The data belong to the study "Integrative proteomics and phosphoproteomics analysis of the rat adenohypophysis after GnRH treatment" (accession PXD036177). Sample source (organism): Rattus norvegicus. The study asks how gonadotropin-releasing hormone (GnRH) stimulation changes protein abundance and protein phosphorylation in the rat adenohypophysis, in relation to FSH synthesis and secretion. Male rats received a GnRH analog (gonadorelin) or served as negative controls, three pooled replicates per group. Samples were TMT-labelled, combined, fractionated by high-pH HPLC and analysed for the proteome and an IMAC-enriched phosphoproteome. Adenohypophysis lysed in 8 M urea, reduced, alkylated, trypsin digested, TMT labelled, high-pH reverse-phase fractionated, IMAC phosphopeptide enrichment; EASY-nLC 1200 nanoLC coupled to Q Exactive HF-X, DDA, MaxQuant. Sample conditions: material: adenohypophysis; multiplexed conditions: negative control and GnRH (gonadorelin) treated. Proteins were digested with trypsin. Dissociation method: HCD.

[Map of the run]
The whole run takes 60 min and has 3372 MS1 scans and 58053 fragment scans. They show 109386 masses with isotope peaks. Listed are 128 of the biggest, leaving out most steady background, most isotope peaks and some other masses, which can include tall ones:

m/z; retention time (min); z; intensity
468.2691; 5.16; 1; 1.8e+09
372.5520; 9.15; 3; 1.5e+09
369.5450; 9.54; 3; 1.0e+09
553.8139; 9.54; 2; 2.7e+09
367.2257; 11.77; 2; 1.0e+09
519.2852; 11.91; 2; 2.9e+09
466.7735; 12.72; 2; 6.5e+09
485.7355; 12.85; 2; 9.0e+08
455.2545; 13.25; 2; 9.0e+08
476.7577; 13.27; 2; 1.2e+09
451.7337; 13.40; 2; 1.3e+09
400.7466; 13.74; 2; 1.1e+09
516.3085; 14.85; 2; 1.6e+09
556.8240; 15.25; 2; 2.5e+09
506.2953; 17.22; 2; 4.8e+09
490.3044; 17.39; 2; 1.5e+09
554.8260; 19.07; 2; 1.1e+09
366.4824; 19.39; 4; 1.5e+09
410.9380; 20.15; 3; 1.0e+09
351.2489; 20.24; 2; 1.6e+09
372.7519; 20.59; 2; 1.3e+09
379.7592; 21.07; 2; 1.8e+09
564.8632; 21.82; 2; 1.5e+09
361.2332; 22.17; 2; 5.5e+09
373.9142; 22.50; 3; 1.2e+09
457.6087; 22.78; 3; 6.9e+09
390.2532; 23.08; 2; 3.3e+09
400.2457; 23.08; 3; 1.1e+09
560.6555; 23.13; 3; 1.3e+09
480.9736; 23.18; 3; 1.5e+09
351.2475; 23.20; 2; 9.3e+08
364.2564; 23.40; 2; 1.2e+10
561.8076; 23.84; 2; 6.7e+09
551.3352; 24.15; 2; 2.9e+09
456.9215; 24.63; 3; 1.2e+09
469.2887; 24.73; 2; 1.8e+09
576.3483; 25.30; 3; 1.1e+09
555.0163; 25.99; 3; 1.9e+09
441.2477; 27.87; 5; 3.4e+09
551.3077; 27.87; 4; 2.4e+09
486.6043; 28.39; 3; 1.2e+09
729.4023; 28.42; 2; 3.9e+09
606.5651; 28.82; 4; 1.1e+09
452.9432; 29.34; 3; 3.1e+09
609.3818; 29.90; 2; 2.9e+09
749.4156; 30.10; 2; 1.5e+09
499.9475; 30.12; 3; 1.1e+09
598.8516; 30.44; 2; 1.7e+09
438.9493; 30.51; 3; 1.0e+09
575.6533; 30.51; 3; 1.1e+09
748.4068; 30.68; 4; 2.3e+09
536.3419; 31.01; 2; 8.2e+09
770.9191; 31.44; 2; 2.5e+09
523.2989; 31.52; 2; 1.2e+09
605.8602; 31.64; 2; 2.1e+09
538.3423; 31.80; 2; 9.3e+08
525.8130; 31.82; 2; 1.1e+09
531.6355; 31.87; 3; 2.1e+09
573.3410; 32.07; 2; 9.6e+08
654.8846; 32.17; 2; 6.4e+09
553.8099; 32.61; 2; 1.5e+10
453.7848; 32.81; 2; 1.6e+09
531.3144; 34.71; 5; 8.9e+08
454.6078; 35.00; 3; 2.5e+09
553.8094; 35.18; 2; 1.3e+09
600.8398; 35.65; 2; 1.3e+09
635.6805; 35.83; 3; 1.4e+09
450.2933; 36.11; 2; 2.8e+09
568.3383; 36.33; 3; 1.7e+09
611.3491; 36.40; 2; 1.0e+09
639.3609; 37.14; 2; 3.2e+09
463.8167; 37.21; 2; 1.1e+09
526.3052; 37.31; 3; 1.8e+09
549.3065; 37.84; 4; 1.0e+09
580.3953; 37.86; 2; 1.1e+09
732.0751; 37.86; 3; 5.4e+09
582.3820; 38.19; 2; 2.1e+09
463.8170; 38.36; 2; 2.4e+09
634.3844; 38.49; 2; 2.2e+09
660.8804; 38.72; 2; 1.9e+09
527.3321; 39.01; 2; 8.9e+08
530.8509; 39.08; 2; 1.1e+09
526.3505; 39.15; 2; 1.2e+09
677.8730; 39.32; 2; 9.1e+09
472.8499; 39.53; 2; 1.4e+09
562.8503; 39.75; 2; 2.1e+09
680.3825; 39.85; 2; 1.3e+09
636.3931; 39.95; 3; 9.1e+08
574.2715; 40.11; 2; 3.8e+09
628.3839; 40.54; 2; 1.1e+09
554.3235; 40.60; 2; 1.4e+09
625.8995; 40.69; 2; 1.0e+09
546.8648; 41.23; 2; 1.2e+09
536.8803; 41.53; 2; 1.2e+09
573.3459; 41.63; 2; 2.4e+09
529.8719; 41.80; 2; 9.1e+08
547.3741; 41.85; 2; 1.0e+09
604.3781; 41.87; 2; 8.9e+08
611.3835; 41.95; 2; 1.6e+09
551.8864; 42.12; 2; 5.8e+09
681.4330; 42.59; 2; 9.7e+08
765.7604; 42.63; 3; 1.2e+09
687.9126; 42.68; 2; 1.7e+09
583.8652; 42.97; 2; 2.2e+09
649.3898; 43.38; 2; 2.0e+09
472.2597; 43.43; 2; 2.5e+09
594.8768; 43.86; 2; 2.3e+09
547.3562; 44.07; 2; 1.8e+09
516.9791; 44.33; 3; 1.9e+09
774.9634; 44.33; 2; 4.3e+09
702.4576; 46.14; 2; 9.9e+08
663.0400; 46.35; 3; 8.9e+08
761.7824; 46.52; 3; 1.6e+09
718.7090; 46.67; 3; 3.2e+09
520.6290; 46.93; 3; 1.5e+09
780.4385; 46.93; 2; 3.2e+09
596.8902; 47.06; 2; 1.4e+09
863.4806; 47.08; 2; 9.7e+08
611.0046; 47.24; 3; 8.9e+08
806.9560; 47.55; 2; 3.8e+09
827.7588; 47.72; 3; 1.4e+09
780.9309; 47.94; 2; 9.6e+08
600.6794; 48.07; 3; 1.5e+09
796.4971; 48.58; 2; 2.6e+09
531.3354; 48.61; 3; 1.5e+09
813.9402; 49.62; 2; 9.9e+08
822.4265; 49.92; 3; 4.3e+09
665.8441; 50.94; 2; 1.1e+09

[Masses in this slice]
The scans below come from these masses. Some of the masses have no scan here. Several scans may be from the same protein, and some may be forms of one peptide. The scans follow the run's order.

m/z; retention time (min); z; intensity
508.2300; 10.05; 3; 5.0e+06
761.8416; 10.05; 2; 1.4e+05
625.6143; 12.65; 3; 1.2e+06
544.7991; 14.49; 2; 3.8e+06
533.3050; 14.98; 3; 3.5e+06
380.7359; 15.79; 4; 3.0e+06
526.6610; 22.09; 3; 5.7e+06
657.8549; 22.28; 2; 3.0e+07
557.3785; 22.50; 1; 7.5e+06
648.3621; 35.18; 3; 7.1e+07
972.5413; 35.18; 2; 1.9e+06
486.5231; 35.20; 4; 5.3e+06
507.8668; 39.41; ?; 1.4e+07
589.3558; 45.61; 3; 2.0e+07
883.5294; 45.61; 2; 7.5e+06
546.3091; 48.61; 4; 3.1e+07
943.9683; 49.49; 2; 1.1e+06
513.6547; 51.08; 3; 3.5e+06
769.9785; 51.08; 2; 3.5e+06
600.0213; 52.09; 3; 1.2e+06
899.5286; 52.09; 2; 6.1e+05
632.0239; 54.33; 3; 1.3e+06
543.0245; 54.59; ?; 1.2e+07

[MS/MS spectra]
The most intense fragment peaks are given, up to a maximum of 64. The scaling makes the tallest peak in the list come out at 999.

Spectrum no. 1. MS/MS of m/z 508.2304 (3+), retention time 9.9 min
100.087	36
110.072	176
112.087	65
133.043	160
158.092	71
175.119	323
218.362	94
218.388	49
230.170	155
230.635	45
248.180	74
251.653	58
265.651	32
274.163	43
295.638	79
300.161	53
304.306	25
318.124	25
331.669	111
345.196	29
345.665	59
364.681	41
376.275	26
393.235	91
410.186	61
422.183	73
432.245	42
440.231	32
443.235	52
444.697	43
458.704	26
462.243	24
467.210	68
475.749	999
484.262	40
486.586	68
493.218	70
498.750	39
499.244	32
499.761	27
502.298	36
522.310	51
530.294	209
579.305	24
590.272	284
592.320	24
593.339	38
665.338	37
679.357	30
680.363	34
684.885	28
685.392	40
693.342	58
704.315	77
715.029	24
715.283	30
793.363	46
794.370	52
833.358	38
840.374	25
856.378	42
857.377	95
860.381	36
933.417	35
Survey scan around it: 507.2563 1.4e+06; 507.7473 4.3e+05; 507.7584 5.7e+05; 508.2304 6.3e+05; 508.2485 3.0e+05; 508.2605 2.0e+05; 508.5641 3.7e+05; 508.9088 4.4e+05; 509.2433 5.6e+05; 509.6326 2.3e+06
Peak identities: y1 +R 175.119; y3 +SC(+57.02) 422.183; y4 +A 493.218; y5 +P 590.272; y5++ 295.638; y6 +N 704.315; y7 +E 833.358; b1 +(+229.16)-Y 393.235; b2 +H 530.294; b2++ 265.651; b3++ +C(+57.02) 345.665; b4++ +E 410.186; b5 +N 933.417; b5++ 467.210; y1-NH3 158.092; y2-NH3 318.124; a2 502.298; imm(H) 110.072; imm(R-NH3) 112.087; imm(C(cam)) 133.043; whole tag 230.170
Interpretation: (+229.16)-YHC(+57.02)ENPASC(+57.02)R
Estimated confidence: 99%

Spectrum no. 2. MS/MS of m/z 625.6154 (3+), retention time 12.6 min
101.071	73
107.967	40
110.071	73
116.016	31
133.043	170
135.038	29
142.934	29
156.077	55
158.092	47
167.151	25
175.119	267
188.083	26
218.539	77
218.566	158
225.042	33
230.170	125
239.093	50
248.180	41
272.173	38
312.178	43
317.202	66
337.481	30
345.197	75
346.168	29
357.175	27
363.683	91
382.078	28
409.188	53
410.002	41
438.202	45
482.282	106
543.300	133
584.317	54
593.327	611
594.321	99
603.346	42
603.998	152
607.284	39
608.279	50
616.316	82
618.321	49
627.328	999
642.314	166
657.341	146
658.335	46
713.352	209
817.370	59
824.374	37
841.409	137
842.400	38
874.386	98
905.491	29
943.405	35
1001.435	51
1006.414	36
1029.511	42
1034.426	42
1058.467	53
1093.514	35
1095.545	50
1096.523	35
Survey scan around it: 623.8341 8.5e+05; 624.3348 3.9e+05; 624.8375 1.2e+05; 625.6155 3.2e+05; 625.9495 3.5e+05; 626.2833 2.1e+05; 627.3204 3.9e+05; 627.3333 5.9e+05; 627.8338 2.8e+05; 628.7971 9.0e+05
Peak identities: y1 +R 175.119; y2 +H 312.178; y4 +GL 482.282; y5 +C(+57.02) 642.314; y6 +A 713.352; y6++ 357.175; y7 +Q 841.409; y8 +C(+57.02) 1001.435; y9 +G 1058.467; b1 +(+229.16)-S 317.202; b3 +PE 543.300; b4 +N 657.341; b5 +C(+57.02) 817.370; b6 +G 874.386; b7 +C(+57.02) 1034.426; y1-NH3 158.092; y7-NH3 824.374; imm(Q) 101.071; imm(H) 110.071; imm(C(cam)) 133.043; whole tag 230.170
Interpretation: (+229.16)-SPENC(+57.02)GC(+57.02)QAC(+57.02)GLHR
Estimated confidence: 99%

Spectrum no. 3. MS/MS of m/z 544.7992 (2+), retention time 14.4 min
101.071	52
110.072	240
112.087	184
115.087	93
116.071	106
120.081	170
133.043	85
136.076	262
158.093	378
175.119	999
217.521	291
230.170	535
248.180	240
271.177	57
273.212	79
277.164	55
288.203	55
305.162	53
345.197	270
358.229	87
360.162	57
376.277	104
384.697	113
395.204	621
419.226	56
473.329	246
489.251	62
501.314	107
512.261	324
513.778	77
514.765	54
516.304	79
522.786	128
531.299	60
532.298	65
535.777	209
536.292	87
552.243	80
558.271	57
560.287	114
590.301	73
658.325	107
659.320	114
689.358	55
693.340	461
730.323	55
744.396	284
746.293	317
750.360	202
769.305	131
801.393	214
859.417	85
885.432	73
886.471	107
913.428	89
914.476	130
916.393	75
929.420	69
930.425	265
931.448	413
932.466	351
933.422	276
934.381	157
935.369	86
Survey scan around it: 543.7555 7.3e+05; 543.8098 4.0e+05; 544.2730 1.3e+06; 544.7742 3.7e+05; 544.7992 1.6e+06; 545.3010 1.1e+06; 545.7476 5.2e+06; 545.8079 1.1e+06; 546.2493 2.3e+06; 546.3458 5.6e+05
Peak identities: y1 +R 175.119; y2 +L 288.203; y8 744.396; b1 +(+229.16)-D 345.197; b4 +GTG 560.287; b7 +PSG 801.393; b8 +L 914.476; y1-NH3 158.093; y2-NH3 271.177; imm(R-NH3) 112.087; whole tag 230.170
Interpretation: (+229.16)-DGTGPSGLR
Estimated confidence: 95%

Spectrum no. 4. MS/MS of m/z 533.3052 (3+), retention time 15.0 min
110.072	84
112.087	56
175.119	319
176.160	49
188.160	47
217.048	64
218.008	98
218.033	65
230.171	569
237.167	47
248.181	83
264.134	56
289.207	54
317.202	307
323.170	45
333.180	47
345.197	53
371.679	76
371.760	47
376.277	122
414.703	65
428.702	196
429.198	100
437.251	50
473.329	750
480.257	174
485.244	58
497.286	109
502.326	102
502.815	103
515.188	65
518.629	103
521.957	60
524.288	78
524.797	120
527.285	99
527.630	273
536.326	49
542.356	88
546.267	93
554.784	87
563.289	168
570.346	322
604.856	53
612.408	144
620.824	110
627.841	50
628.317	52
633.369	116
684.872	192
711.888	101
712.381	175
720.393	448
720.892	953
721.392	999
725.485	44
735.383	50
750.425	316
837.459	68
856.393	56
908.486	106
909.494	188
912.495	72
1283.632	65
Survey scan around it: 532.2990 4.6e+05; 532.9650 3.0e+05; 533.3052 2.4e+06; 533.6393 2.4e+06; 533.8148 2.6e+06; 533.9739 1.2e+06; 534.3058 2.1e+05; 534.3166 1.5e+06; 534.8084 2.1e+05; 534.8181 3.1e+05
Peak identities: y1 +K(+229.16) 376.277; y2 +P 473.329; y2++ 237.167; y4++ +LR 371.760; y7++ +TNN 536.326; y8++ +H 604.856; y9++ +G 633.369; b1 +(+229.16)-C 333.180; b3++ +GH 264.134; b4 +T 628.317; b5++ +N 371.679; b6 +N 856.393; b6++ 428.702; b7++ +L 485.244; b8++ +R 563.289; y3-NH3 612.408; y4-NH3 725.485; b8-NH3++ 554.784; prec-NH3+++ 527.630; imm(H) 110.072; imm(R-NH3) 112.087; whole tag 230.171
Interpretation: (+229.16)-CGHTNNLRPK(+229.16)
Estimated confidence: 99%

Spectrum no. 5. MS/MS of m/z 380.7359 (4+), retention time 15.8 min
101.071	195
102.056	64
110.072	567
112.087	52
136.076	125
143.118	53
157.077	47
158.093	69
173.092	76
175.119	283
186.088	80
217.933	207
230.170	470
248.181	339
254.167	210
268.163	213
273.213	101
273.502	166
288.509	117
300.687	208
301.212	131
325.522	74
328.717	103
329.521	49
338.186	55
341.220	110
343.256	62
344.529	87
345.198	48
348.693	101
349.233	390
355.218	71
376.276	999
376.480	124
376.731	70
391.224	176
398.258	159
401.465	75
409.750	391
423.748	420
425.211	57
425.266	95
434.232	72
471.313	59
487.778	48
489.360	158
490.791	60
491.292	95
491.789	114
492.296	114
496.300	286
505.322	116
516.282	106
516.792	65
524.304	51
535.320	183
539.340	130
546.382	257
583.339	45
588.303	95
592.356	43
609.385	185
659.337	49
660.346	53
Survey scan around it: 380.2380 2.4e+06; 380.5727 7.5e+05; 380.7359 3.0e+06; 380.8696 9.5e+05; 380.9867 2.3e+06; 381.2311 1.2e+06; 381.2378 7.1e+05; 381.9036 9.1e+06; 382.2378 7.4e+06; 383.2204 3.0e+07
Peak identities: no assignments
Interpretation: no reliable match

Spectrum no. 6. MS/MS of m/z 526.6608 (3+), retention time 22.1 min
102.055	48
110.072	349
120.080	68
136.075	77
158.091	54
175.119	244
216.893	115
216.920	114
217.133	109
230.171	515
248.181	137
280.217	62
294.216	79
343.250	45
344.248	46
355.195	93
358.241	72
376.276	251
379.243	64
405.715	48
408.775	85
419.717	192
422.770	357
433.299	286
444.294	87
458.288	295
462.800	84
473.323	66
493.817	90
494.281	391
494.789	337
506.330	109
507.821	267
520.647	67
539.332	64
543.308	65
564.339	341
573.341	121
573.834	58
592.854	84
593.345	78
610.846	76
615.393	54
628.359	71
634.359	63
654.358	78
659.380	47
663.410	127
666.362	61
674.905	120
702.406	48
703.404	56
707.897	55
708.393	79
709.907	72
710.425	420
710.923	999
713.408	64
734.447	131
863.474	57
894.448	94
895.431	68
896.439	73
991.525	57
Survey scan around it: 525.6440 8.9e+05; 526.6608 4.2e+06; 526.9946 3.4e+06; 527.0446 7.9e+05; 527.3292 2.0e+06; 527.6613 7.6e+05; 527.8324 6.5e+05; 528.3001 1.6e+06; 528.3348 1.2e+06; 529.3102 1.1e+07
Peak identities: y1 +K(+229.16) 376.276; y2 +G 433.299; y3 +M 564.339; y4 +V 663.410; y5 +A 734.447; y6 +E 863.474; b1++ +(+229.16)-K(+229.16) 294.216; b2++ +Q 358.241; b3++ +E 422.770; b4++ +A 458.288; b5++ +V 507.821; b6++ +M 573.341; b7-H2O++ 592.854; b7-NH3++ 593.345; prec-H2O+++ 520.647; imm(E) 102.055; whole tag 230.171
Interpretation: (+229.16)-K(+229.16)QEAVMGK(+229.16)
Estimated confidence: 99%

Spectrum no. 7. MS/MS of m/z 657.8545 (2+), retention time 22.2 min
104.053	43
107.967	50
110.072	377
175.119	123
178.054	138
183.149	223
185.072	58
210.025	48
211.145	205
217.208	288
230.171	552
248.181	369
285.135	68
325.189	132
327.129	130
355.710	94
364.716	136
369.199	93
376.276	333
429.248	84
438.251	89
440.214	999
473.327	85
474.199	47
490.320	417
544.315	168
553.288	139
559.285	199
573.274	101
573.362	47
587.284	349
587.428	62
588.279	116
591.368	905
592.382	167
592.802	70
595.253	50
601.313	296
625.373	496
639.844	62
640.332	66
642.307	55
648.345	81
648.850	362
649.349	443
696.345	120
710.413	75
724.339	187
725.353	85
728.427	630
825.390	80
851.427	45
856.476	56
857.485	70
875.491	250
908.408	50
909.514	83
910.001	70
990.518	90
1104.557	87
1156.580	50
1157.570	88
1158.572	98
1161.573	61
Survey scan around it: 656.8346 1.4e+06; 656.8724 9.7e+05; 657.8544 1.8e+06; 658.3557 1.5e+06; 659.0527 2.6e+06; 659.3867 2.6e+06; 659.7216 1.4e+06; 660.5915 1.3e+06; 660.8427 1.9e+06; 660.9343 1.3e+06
Peak identities: no assignments
Interpretation: unidentified

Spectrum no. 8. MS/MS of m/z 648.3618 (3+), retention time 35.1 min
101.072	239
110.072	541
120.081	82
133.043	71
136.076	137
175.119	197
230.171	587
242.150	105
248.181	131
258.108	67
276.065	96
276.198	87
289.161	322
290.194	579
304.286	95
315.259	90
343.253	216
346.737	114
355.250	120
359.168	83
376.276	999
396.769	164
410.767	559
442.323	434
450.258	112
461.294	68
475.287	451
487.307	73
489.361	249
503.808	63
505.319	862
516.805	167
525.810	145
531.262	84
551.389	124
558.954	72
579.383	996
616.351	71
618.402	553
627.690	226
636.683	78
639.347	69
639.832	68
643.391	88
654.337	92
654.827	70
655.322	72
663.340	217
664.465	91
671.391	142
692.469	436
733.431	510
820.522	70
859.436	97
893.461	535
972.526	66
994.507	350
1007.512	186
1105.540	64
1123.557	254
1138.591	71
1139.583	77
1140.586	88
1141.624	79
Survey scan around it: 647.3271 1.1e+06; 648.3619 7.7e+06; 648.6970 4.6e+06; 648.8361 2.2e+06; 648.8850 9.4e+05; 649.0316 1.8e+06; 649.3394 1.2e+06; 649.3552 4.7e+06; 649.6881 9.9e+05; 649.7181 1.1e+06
Peak identities: y1 +K(+229.16) 376.276; y2 +E 505.319; y3 +L 618.402; y4 +D 733.431; y5 +C(+57.02) 893.461; y6 +T 994.507; y7 +E 1123.557; b1 +(+229.16)-I 343.253; b2 +V 442.323; b3 +H 579.383; b3++ 290.194; b4 +L 692.469; b4++ 346.737; b5 +Q 820.522; b5++ 410.767; b6++ +E 475.287; b7++ +T 525.810; b9++ +C(+57.02)D 663.340; y2-H2O 487.307; y7-H2O 1105.540; b7-H2O++ 516.805; b9-H2O++ 654.337; b9-NH3++ 654.827; a1 315.259; a3 551.389; LQ internal 242.150; QE internal 258.108; C(+57.02)D internal 276.065; imm(Q) 101.072; imm(H) 110.072; imm(C(cam)) 133.043; whole tag 230.171
Interpretation: (+229.16)-IVHLQETC(+57.02)DLEK(+229.16)
Estimated confidence: 99%

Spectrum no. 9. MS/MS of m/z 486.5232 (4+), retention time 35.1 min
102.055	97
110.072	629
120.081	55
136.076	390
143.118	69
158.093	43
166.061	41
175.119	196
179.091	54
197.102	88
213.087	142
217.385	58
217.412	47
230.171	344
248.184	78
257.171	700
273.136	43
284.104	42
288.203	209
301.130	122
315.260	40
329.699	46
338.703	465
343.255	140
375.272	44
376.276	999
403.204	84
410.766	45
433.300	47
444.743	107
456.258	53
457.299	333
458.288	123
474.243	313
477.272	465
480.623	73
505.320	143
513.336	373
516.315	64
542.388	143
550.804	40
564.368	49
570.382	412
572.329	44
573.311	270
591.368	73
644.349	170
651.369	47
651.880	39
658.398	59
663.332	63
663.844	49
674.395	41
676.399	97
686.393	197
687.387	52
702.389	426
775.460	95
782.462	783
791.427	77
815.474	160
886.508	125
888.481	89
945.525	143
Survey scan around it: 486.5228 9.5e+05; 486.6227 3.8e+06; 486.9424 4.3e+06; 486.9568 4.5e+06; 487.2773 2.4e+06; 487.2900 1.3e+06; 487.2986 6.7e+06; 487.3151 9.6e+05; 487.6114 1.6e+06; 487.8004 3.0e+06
The same neutral mass as scan 8, at another charge and at about the same time. Shared peaks include that scan's b1, b5++, y1 and y2.
Peak identities: y1 +K(+229.16) 376.276; y2 +E 505.320; b1 +(+229.16)-I 343.255; b5++ 410.766; a1 315.260; imm(E) 102.055; imm(H) 110.072; whole tag 230.171
Interpretation: (+229.16)-IVHLQETC(+57.02)DLEK(+229.16)
Estimated confidence: 90%
Probably co-isolated: (+229.16)-LNLPDYHK(+229.16) [z=3] - b2 457.299; y2 513.336; b3 570.382; y3 676.399; b5 782.462; y4 791.427; y5 888.481; b6 945.525

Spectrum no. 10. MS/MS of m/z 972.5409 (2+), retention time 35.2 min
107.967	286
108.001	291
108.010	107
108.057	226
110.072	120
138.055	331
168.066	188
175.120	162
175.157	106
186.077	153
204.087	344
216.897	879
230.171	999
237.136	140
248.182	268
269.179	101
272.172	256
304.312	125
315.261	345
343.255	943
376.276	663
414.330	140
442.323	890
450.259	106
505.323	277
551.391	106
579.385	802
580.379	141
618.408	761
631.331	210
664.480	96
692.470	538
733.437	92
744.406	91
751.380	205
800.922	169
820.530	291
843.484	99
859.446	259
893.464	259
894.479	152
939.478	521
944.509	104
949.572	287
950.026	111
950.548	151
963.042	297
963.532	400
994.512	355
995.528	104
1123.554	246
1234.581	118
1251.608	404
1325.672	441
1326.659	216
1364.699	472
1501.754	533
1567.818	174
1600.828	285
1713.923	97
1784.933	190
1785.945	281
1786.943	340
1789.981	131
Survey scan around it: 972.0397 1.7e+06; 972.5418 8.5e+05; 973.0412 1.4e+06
Peak identities: y1 +K(+229.16) 376.276; y2 +E 505.323; y3 +L 618.408; y4 +D 733.437; y5 +C(+57.02) 893.464; y6 +T 994.512; y7 +E 1123.554; y8 +Q 1251.608; y9 +L 1364.699; y10 +H 1501.754; y10++ 751.380; y11 +V 1600.828; y11++ 800.922; b1 +(+229.16)-I 343.255; b2 +V 442.323; b3 +H 579.385; b4 +L 692.470; b5 +Q 820.530; b6 +E 949.572; b9 +TC(+57.02)D 1325.672; b11 +LE 1567.818; y8-NH3 1234.581; a1 315.261; a2 414.330; a3 551.391; prec-H2O++ 963.042; prec-NH3++ 963.532; VH internal 237.136; imm(H) 110.072; whole tag 230.171
Interpretation: (+229.16)-IVHLQETC(+57.02)DLEK(+229.16) selected as M+1
Estimated confidence: 99%

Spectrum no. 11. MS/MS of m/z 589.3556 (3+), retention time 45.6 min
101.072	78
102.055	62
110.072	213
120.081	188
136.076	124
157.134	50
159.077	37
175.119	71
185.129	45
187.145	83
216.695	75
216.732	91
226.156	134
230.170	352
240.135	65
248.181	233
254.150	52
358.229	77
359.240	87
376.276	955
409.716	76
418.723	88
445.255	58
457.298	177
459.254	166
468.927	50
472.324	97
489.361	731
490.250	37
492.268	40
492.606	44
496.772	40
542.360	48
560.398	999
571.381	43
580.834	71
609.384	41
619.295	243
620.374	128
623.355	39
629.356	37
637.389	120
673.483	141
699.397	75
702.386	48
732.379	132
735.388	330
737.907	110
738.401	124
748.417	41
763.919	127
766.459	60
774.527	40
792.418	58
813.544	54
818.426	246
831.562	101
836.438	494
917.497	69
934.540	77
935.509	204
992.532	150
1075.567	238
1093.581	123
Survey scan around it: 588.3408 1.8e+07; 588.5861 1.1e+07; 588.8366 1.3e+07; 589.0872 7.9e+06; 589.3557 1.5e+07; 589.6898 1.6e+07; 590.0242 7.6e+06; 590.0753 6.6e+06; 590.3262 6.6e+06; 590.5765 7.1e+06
Peak identities: y1 +K(+229.16) 376.276; y2 +L 489.361; y3 +A 560.398; y4 +I 673.483; y5 +T 774.527; b1 +(+229.16)-Q 358.229; b2 +V 457.298; b4 +YD 735.388; b5 +T 836.438; b6 +V 935.509; b7 +G 992.532; b8 +T 1093.581; y6-H2O 813.544; b5-H2O 818.426; b6-H2O 917.497; b8-H2O 1075.567; IA-CO internal 157.134; GT internal 159.077; IA internal 185.129; imm(Q) 101.072; imm(Y) 136.076; whole tag 230.170
Interpretation: (+229.16)-QVYDTVGTIALK(+229.16)
Estimated confidence: 99%

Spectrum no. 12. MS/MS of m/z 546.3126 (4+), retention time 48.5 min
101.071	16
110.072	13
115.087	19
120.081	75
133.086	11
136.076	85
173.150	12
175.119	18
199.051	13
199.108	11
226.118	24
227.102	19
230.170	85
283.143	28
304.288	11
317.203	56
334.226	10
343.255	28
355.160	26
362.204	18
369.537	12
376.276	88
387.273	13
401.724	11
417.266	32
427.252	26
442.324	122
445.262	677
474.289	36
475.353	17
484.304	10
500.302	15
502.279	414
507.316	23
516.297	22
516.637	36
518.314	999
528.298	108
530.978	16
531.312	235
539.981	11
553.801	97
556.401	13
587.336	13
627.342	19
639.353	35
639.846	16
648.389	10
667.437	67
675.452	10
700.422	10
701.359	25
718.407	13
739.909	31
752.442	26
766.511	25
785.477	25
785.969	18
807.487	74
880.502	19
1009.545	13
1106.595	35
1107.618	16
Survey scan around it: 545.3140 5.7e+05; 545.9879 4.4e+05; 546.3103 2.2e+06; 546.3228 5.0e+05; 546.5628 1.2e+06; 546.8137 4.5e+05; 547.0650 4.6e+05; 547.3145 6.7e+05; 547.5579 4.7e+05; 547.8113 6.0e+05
Peak identities: y1 +R 175.119; y3 +VI 387.273; y5 +HD 639.353; y6 +I 752.442; y7 +Q 880.502; y8 +E 1009.545; y9 +P 1106.595; y9++ 553.801; y9+++ 369.537; y10++ +F 627.342; b1 +(+229.16)-L 343.255; b2 +V 442.324; b4 +PQ 667.437; b5 +V 766.511; imm(Q) 101.071; imm(H) 110.072; imm(F) 120.081; imm(Y) 136.076; whole tag 230.170
Interpretation: (+229.16)-LVPQVYFPEQIHDVIR
Estimated confidence: 99%

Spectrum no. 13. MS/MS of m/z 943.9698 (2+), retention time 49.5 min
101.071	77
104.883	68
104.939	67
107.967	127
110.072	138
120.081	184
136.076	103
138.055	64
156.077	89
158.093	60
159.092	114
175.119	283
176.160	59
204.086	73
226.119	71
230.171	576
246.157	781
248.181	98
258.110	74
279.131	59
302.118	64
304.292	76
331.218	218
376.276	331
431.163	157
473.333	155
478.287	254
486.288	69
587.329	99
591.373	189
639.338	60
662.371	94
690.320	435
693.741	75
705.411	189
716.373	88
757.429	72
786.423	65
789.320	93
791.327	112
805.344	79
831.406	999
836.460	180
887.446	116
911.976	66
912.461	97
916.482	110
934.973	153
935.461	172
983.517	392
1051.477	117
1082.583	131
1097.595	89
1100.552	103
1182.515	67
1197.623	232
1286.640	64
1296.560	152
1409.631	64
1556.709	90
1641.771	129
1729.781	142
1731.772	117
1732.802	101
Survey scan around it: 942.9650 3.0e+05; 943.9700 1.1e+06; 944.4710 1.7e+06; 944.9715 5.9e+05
Peak identities: y1 +R 175.119; y2 +A 246.157; y6 690.320; y7 +D 805.344; y9 +FV 1051.477; y10 +M 1182.515; y11 +N 1296.560; y12 +L 1409.631; y13 +F 1556.709; b1 +(+229.16)-T 331.218; b2 +F 478.287; b3 +L 591.373; b4 +N 705.411; b5 +M 836.460; b6 +F 983.517; b7 +V 1082.583; b8 +D 1197.623; b12 1641.771; y1-NH3 158.093; prec-H2O++ 934.973; prec-NH3++ 935.461; imm(Q) 101.071; imm(F) 120.081; whole tag 230.171
Interpretation: (+229.16)-TFLNMFVDSNQDAR
Estimated confidence: 99%

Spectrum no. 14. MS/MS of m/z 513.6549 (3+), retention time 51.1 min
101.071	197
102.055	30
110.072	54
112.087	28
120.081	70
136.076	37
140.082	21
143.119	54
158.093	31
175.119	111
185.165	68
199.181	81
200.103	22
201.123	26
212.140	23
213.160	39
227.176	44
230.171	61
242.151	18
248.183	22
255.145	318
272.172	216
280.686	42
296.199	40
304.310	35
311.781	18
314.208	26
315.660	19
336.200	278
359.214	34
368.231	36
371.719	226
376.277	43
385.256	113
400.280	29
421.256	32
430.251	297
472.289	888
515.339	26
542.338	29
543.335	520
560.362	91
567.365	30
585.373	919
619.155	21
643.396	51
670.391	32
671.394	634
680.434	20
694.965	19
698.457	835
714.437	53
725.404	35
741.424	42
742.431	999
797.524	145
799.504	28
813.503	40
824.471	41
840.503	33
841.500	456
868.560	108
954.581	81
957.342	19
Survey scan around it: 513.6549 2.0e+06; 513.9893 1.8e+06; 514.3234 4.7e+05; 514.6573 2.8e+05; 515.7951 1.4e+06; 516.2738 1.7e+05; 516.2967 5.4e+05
Peak identities: y1 +R 175.119; y2 +P 272.172; y3 +L 385.256; y4 +S 472.289; y5 +L 585.373; y6 +I 698.457; y7 +V 797.524; y8 +A 868.560; b1 +(+229.16)-E 359.214; b2 +A 430.251; b3 +L 543.335; b4 +Q 671.394; b5 +A 742.431; b6 +V 841.500; b7 +I 954.581; y1-NH3 158.093; y2-NH3 255.145; y3-NH3 368.231; y5-H2O 567.365; b5-NH3 725.404; b6-NH3 824.471; a3 515.339; a4 643.396; a5 714.437; a6 813.503; VI-CO internal 185.165; IL-CO internal 199.181; QA internal 200.103; LS internal 201.123; VI internal 213.160; IL internal 227.176; LQ internal 242.151; ILS-H2O internal 296.199; ILS internal 314.208; imm(Q) 101.071; imm(E) 102.055; imm(R-NH3) 112.087; whole tag 230.171
Interpretation: (+229.16)-EALQAVILSLPR
Estimated confidence: 99%

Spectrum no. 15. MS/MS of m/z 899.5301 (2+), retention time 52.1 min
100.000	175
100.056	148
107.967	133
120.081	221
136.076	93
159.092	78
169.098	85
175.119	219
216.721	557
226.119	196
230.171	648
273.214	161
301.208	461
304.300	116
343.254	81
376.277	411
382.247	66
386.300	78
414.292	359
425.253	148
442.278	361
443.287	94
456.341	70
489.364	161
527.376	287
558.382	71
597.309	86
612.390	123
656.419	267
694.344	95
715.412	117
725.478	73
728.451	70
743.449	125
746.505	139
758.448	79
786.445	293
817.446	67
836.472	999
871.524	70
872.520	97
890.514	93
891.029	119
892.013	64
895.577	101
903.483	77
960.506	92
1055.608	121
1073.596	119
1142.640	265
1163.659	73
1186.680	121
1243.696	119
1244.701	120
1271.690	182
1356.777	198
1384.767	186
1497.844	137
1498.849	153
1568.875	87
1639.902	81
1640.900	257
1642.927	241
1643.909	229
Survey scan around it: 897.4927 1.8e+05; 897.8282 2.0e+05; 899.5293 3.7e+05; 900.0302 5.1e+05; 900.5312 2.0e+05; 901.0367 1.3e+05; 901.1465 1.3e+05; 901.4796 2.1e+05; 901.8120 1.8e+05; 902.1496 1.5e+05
Peak identities: y1 +R 175.119; y4 +PLG 442.278; y6 +GL 612.390; y7 +L 725.478; y9 +GL 895.577; y10 +C(+57.02) 1055.608; y11 +S 1142.640; y12 +E 1271.690; y13 +L 1384.767; y14 +L 1497.844; b1 +(+229.16)-A 301.208; b2 +L 414.292; b3 +L 527.376; b4 +E 656.419; b5 +S 743.449; b6 +C(+57.02) 903.483; b7 +G 960.506; b8 +L 1073.596; b9 +L 1186.680; b10 +G 1243.696; b11 +L 1356.777; y4-NH3 425.253; a1 273.214; a2 386.300; whole tag 230.171; b10 M+1 1244.701; y14 M+1 1498.849
Interpretation: (+229.16)-ALLESC(+57.02)GLLGLPLGR
Estimated confidence: 99%

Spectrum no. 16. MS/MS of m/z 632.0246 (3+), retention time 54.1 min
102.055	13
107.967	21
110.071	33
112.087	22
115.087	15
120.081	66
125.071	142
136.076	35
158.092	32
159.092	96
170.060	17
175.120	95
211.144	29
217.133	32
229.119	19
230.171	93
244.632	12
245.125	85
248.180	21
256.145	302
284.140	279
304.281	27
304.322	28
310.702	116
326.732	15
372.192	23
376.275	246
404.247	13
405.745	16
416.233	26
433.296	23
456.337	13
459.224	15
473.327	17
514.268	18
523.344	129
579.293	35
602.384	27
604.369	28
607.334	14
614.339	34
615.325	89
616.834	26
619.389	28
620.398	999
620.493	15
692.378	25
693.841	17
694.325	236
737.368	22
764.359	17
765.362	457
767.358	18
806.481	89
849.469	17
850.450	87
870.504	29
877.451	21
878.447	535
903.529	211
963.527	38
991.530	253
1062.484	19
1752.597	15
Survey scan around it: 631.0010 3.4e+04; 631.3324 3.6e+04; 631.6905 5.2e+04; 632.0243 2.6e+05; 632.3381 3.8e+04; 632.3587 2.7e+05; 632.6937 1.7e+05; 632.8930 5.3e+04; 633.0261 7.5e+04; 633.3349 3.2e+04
Peak identities: y1 +K(+229.16) 376.275; y2 +F 523.344; y3 +P 620.398; y3++ 310.702; y4 +W 806.481; y5 +P 903.529; b2 +(+229.16)-GE 416.233; b3 +Y 579.293; b4 +D 694.325; b5 +A 765.362; b6 +L 878.447; b7 +L 991.530; y3-H2O 602.384; a5 737.368; a6 850.450; LP internal 211.144; PW-CO internal 256.145; PW internal 284.140; imm(E) 102.055; imm(F) 120.081; imm(Y) 136.076; imm(W) 159.092; whole tag 230.171
Interpretation: (+229.16)-GEYDALLPWPFK(+229.16)
Estimated confidence: 99%

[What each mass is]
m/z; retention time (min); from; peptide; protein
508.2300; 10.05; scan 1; (+229.16)-YHC(+57.02)ENPASC(+57.02)R; Iqsec3
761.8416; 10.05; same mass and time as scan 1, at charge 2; (+229.16)-YHC(+57.02)ENPASC(+57.02)R; Iqsec3
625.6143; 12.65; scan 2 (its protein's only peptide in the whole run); (+229.16)-SPENC(+57.02)GC(+57.02)QAC(+57.02)GLHR; Ccdc82 (rests on one peptide)
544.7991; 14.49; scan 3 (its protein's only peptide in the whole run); (+229.16)-DGTGPSGLR; Phaf1 (rests on one peptide)
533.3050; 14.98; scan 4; (+229.16)-CGHTNNLRPK(+229.16); Uba52
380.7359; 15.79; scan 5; unlabelled; -
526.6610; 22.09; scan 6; (+229.16)-K(+229.16)QEAVMGK(+229.16); Traf3
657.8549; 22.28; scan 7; unlabelled; -
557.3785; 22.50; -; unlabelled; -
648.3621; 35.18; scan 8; (+229.16)-IVHLQETC(+57.02)DLEK(+229.16); Nln
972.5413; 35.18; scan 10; (+229.16)-IVHLQETC(+57.02)DLEK(+229.16) selected as M+1; Nln
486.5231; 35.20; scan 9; (+229.16)-IVHLQETC(+57.02)DLEK(+229.16); Nln
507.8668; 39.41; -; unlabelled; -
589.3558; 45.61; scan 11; (+229.16)-QVYDTVGTIALK(+229.16); Nln
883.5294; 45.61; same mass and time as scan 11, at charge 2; (+229.16)-QVYDTVGTIALK(+229.16); Nln
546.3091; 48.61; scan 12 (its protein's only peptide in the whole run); (+229.16)-LVPQVYFPEQIHDVIR; Nceh1 (rests on one peptide)
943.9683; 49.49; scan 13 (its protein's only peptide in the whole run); (+229.16)-TFLNMFVDSNQDAR; Med14 (rests on one peptide)
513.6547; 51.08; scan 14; (+229.16)-EALQAVILSLPR; Iqsec3
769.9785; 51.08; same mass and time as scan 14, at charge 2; (+229.16)-EALQAVILSLPR; Iqsec3
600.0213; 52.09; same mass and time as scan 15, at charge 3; (+229.16)-ALLESC(+57.02)GLLGLPLGR; Iqsec3
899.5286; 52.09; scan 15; (+229.16)-ALLESC(+57.02)GLLGLPLGR; Iqsec3
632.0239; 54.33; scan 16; (+229.16)-GEYDALLPWPFK(+229.16); Traf3
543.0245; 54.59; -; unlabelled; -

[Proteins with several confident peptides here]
- Scans 1, 14 and 15: 3 peptides of IQ motif and SEC7 domain-containing protein 3 (Iqsec3, Q76M68). These scans cover residues 365-379 and 622-643 of its 1194 residues.
- Scans 6 and 16: 2 peptides of TNF receptor-associated factor (Traf3, A0A0G2K7X2). These scans cover residues 471-478 and 522-533 of its 610 residues.
- Scans 8, 9, 10 and 11: 2 peptides of Neurolysin, mitochondrial (Nln, P42676). These scans cover residues 70-81 and 146-157 of its 704 residues.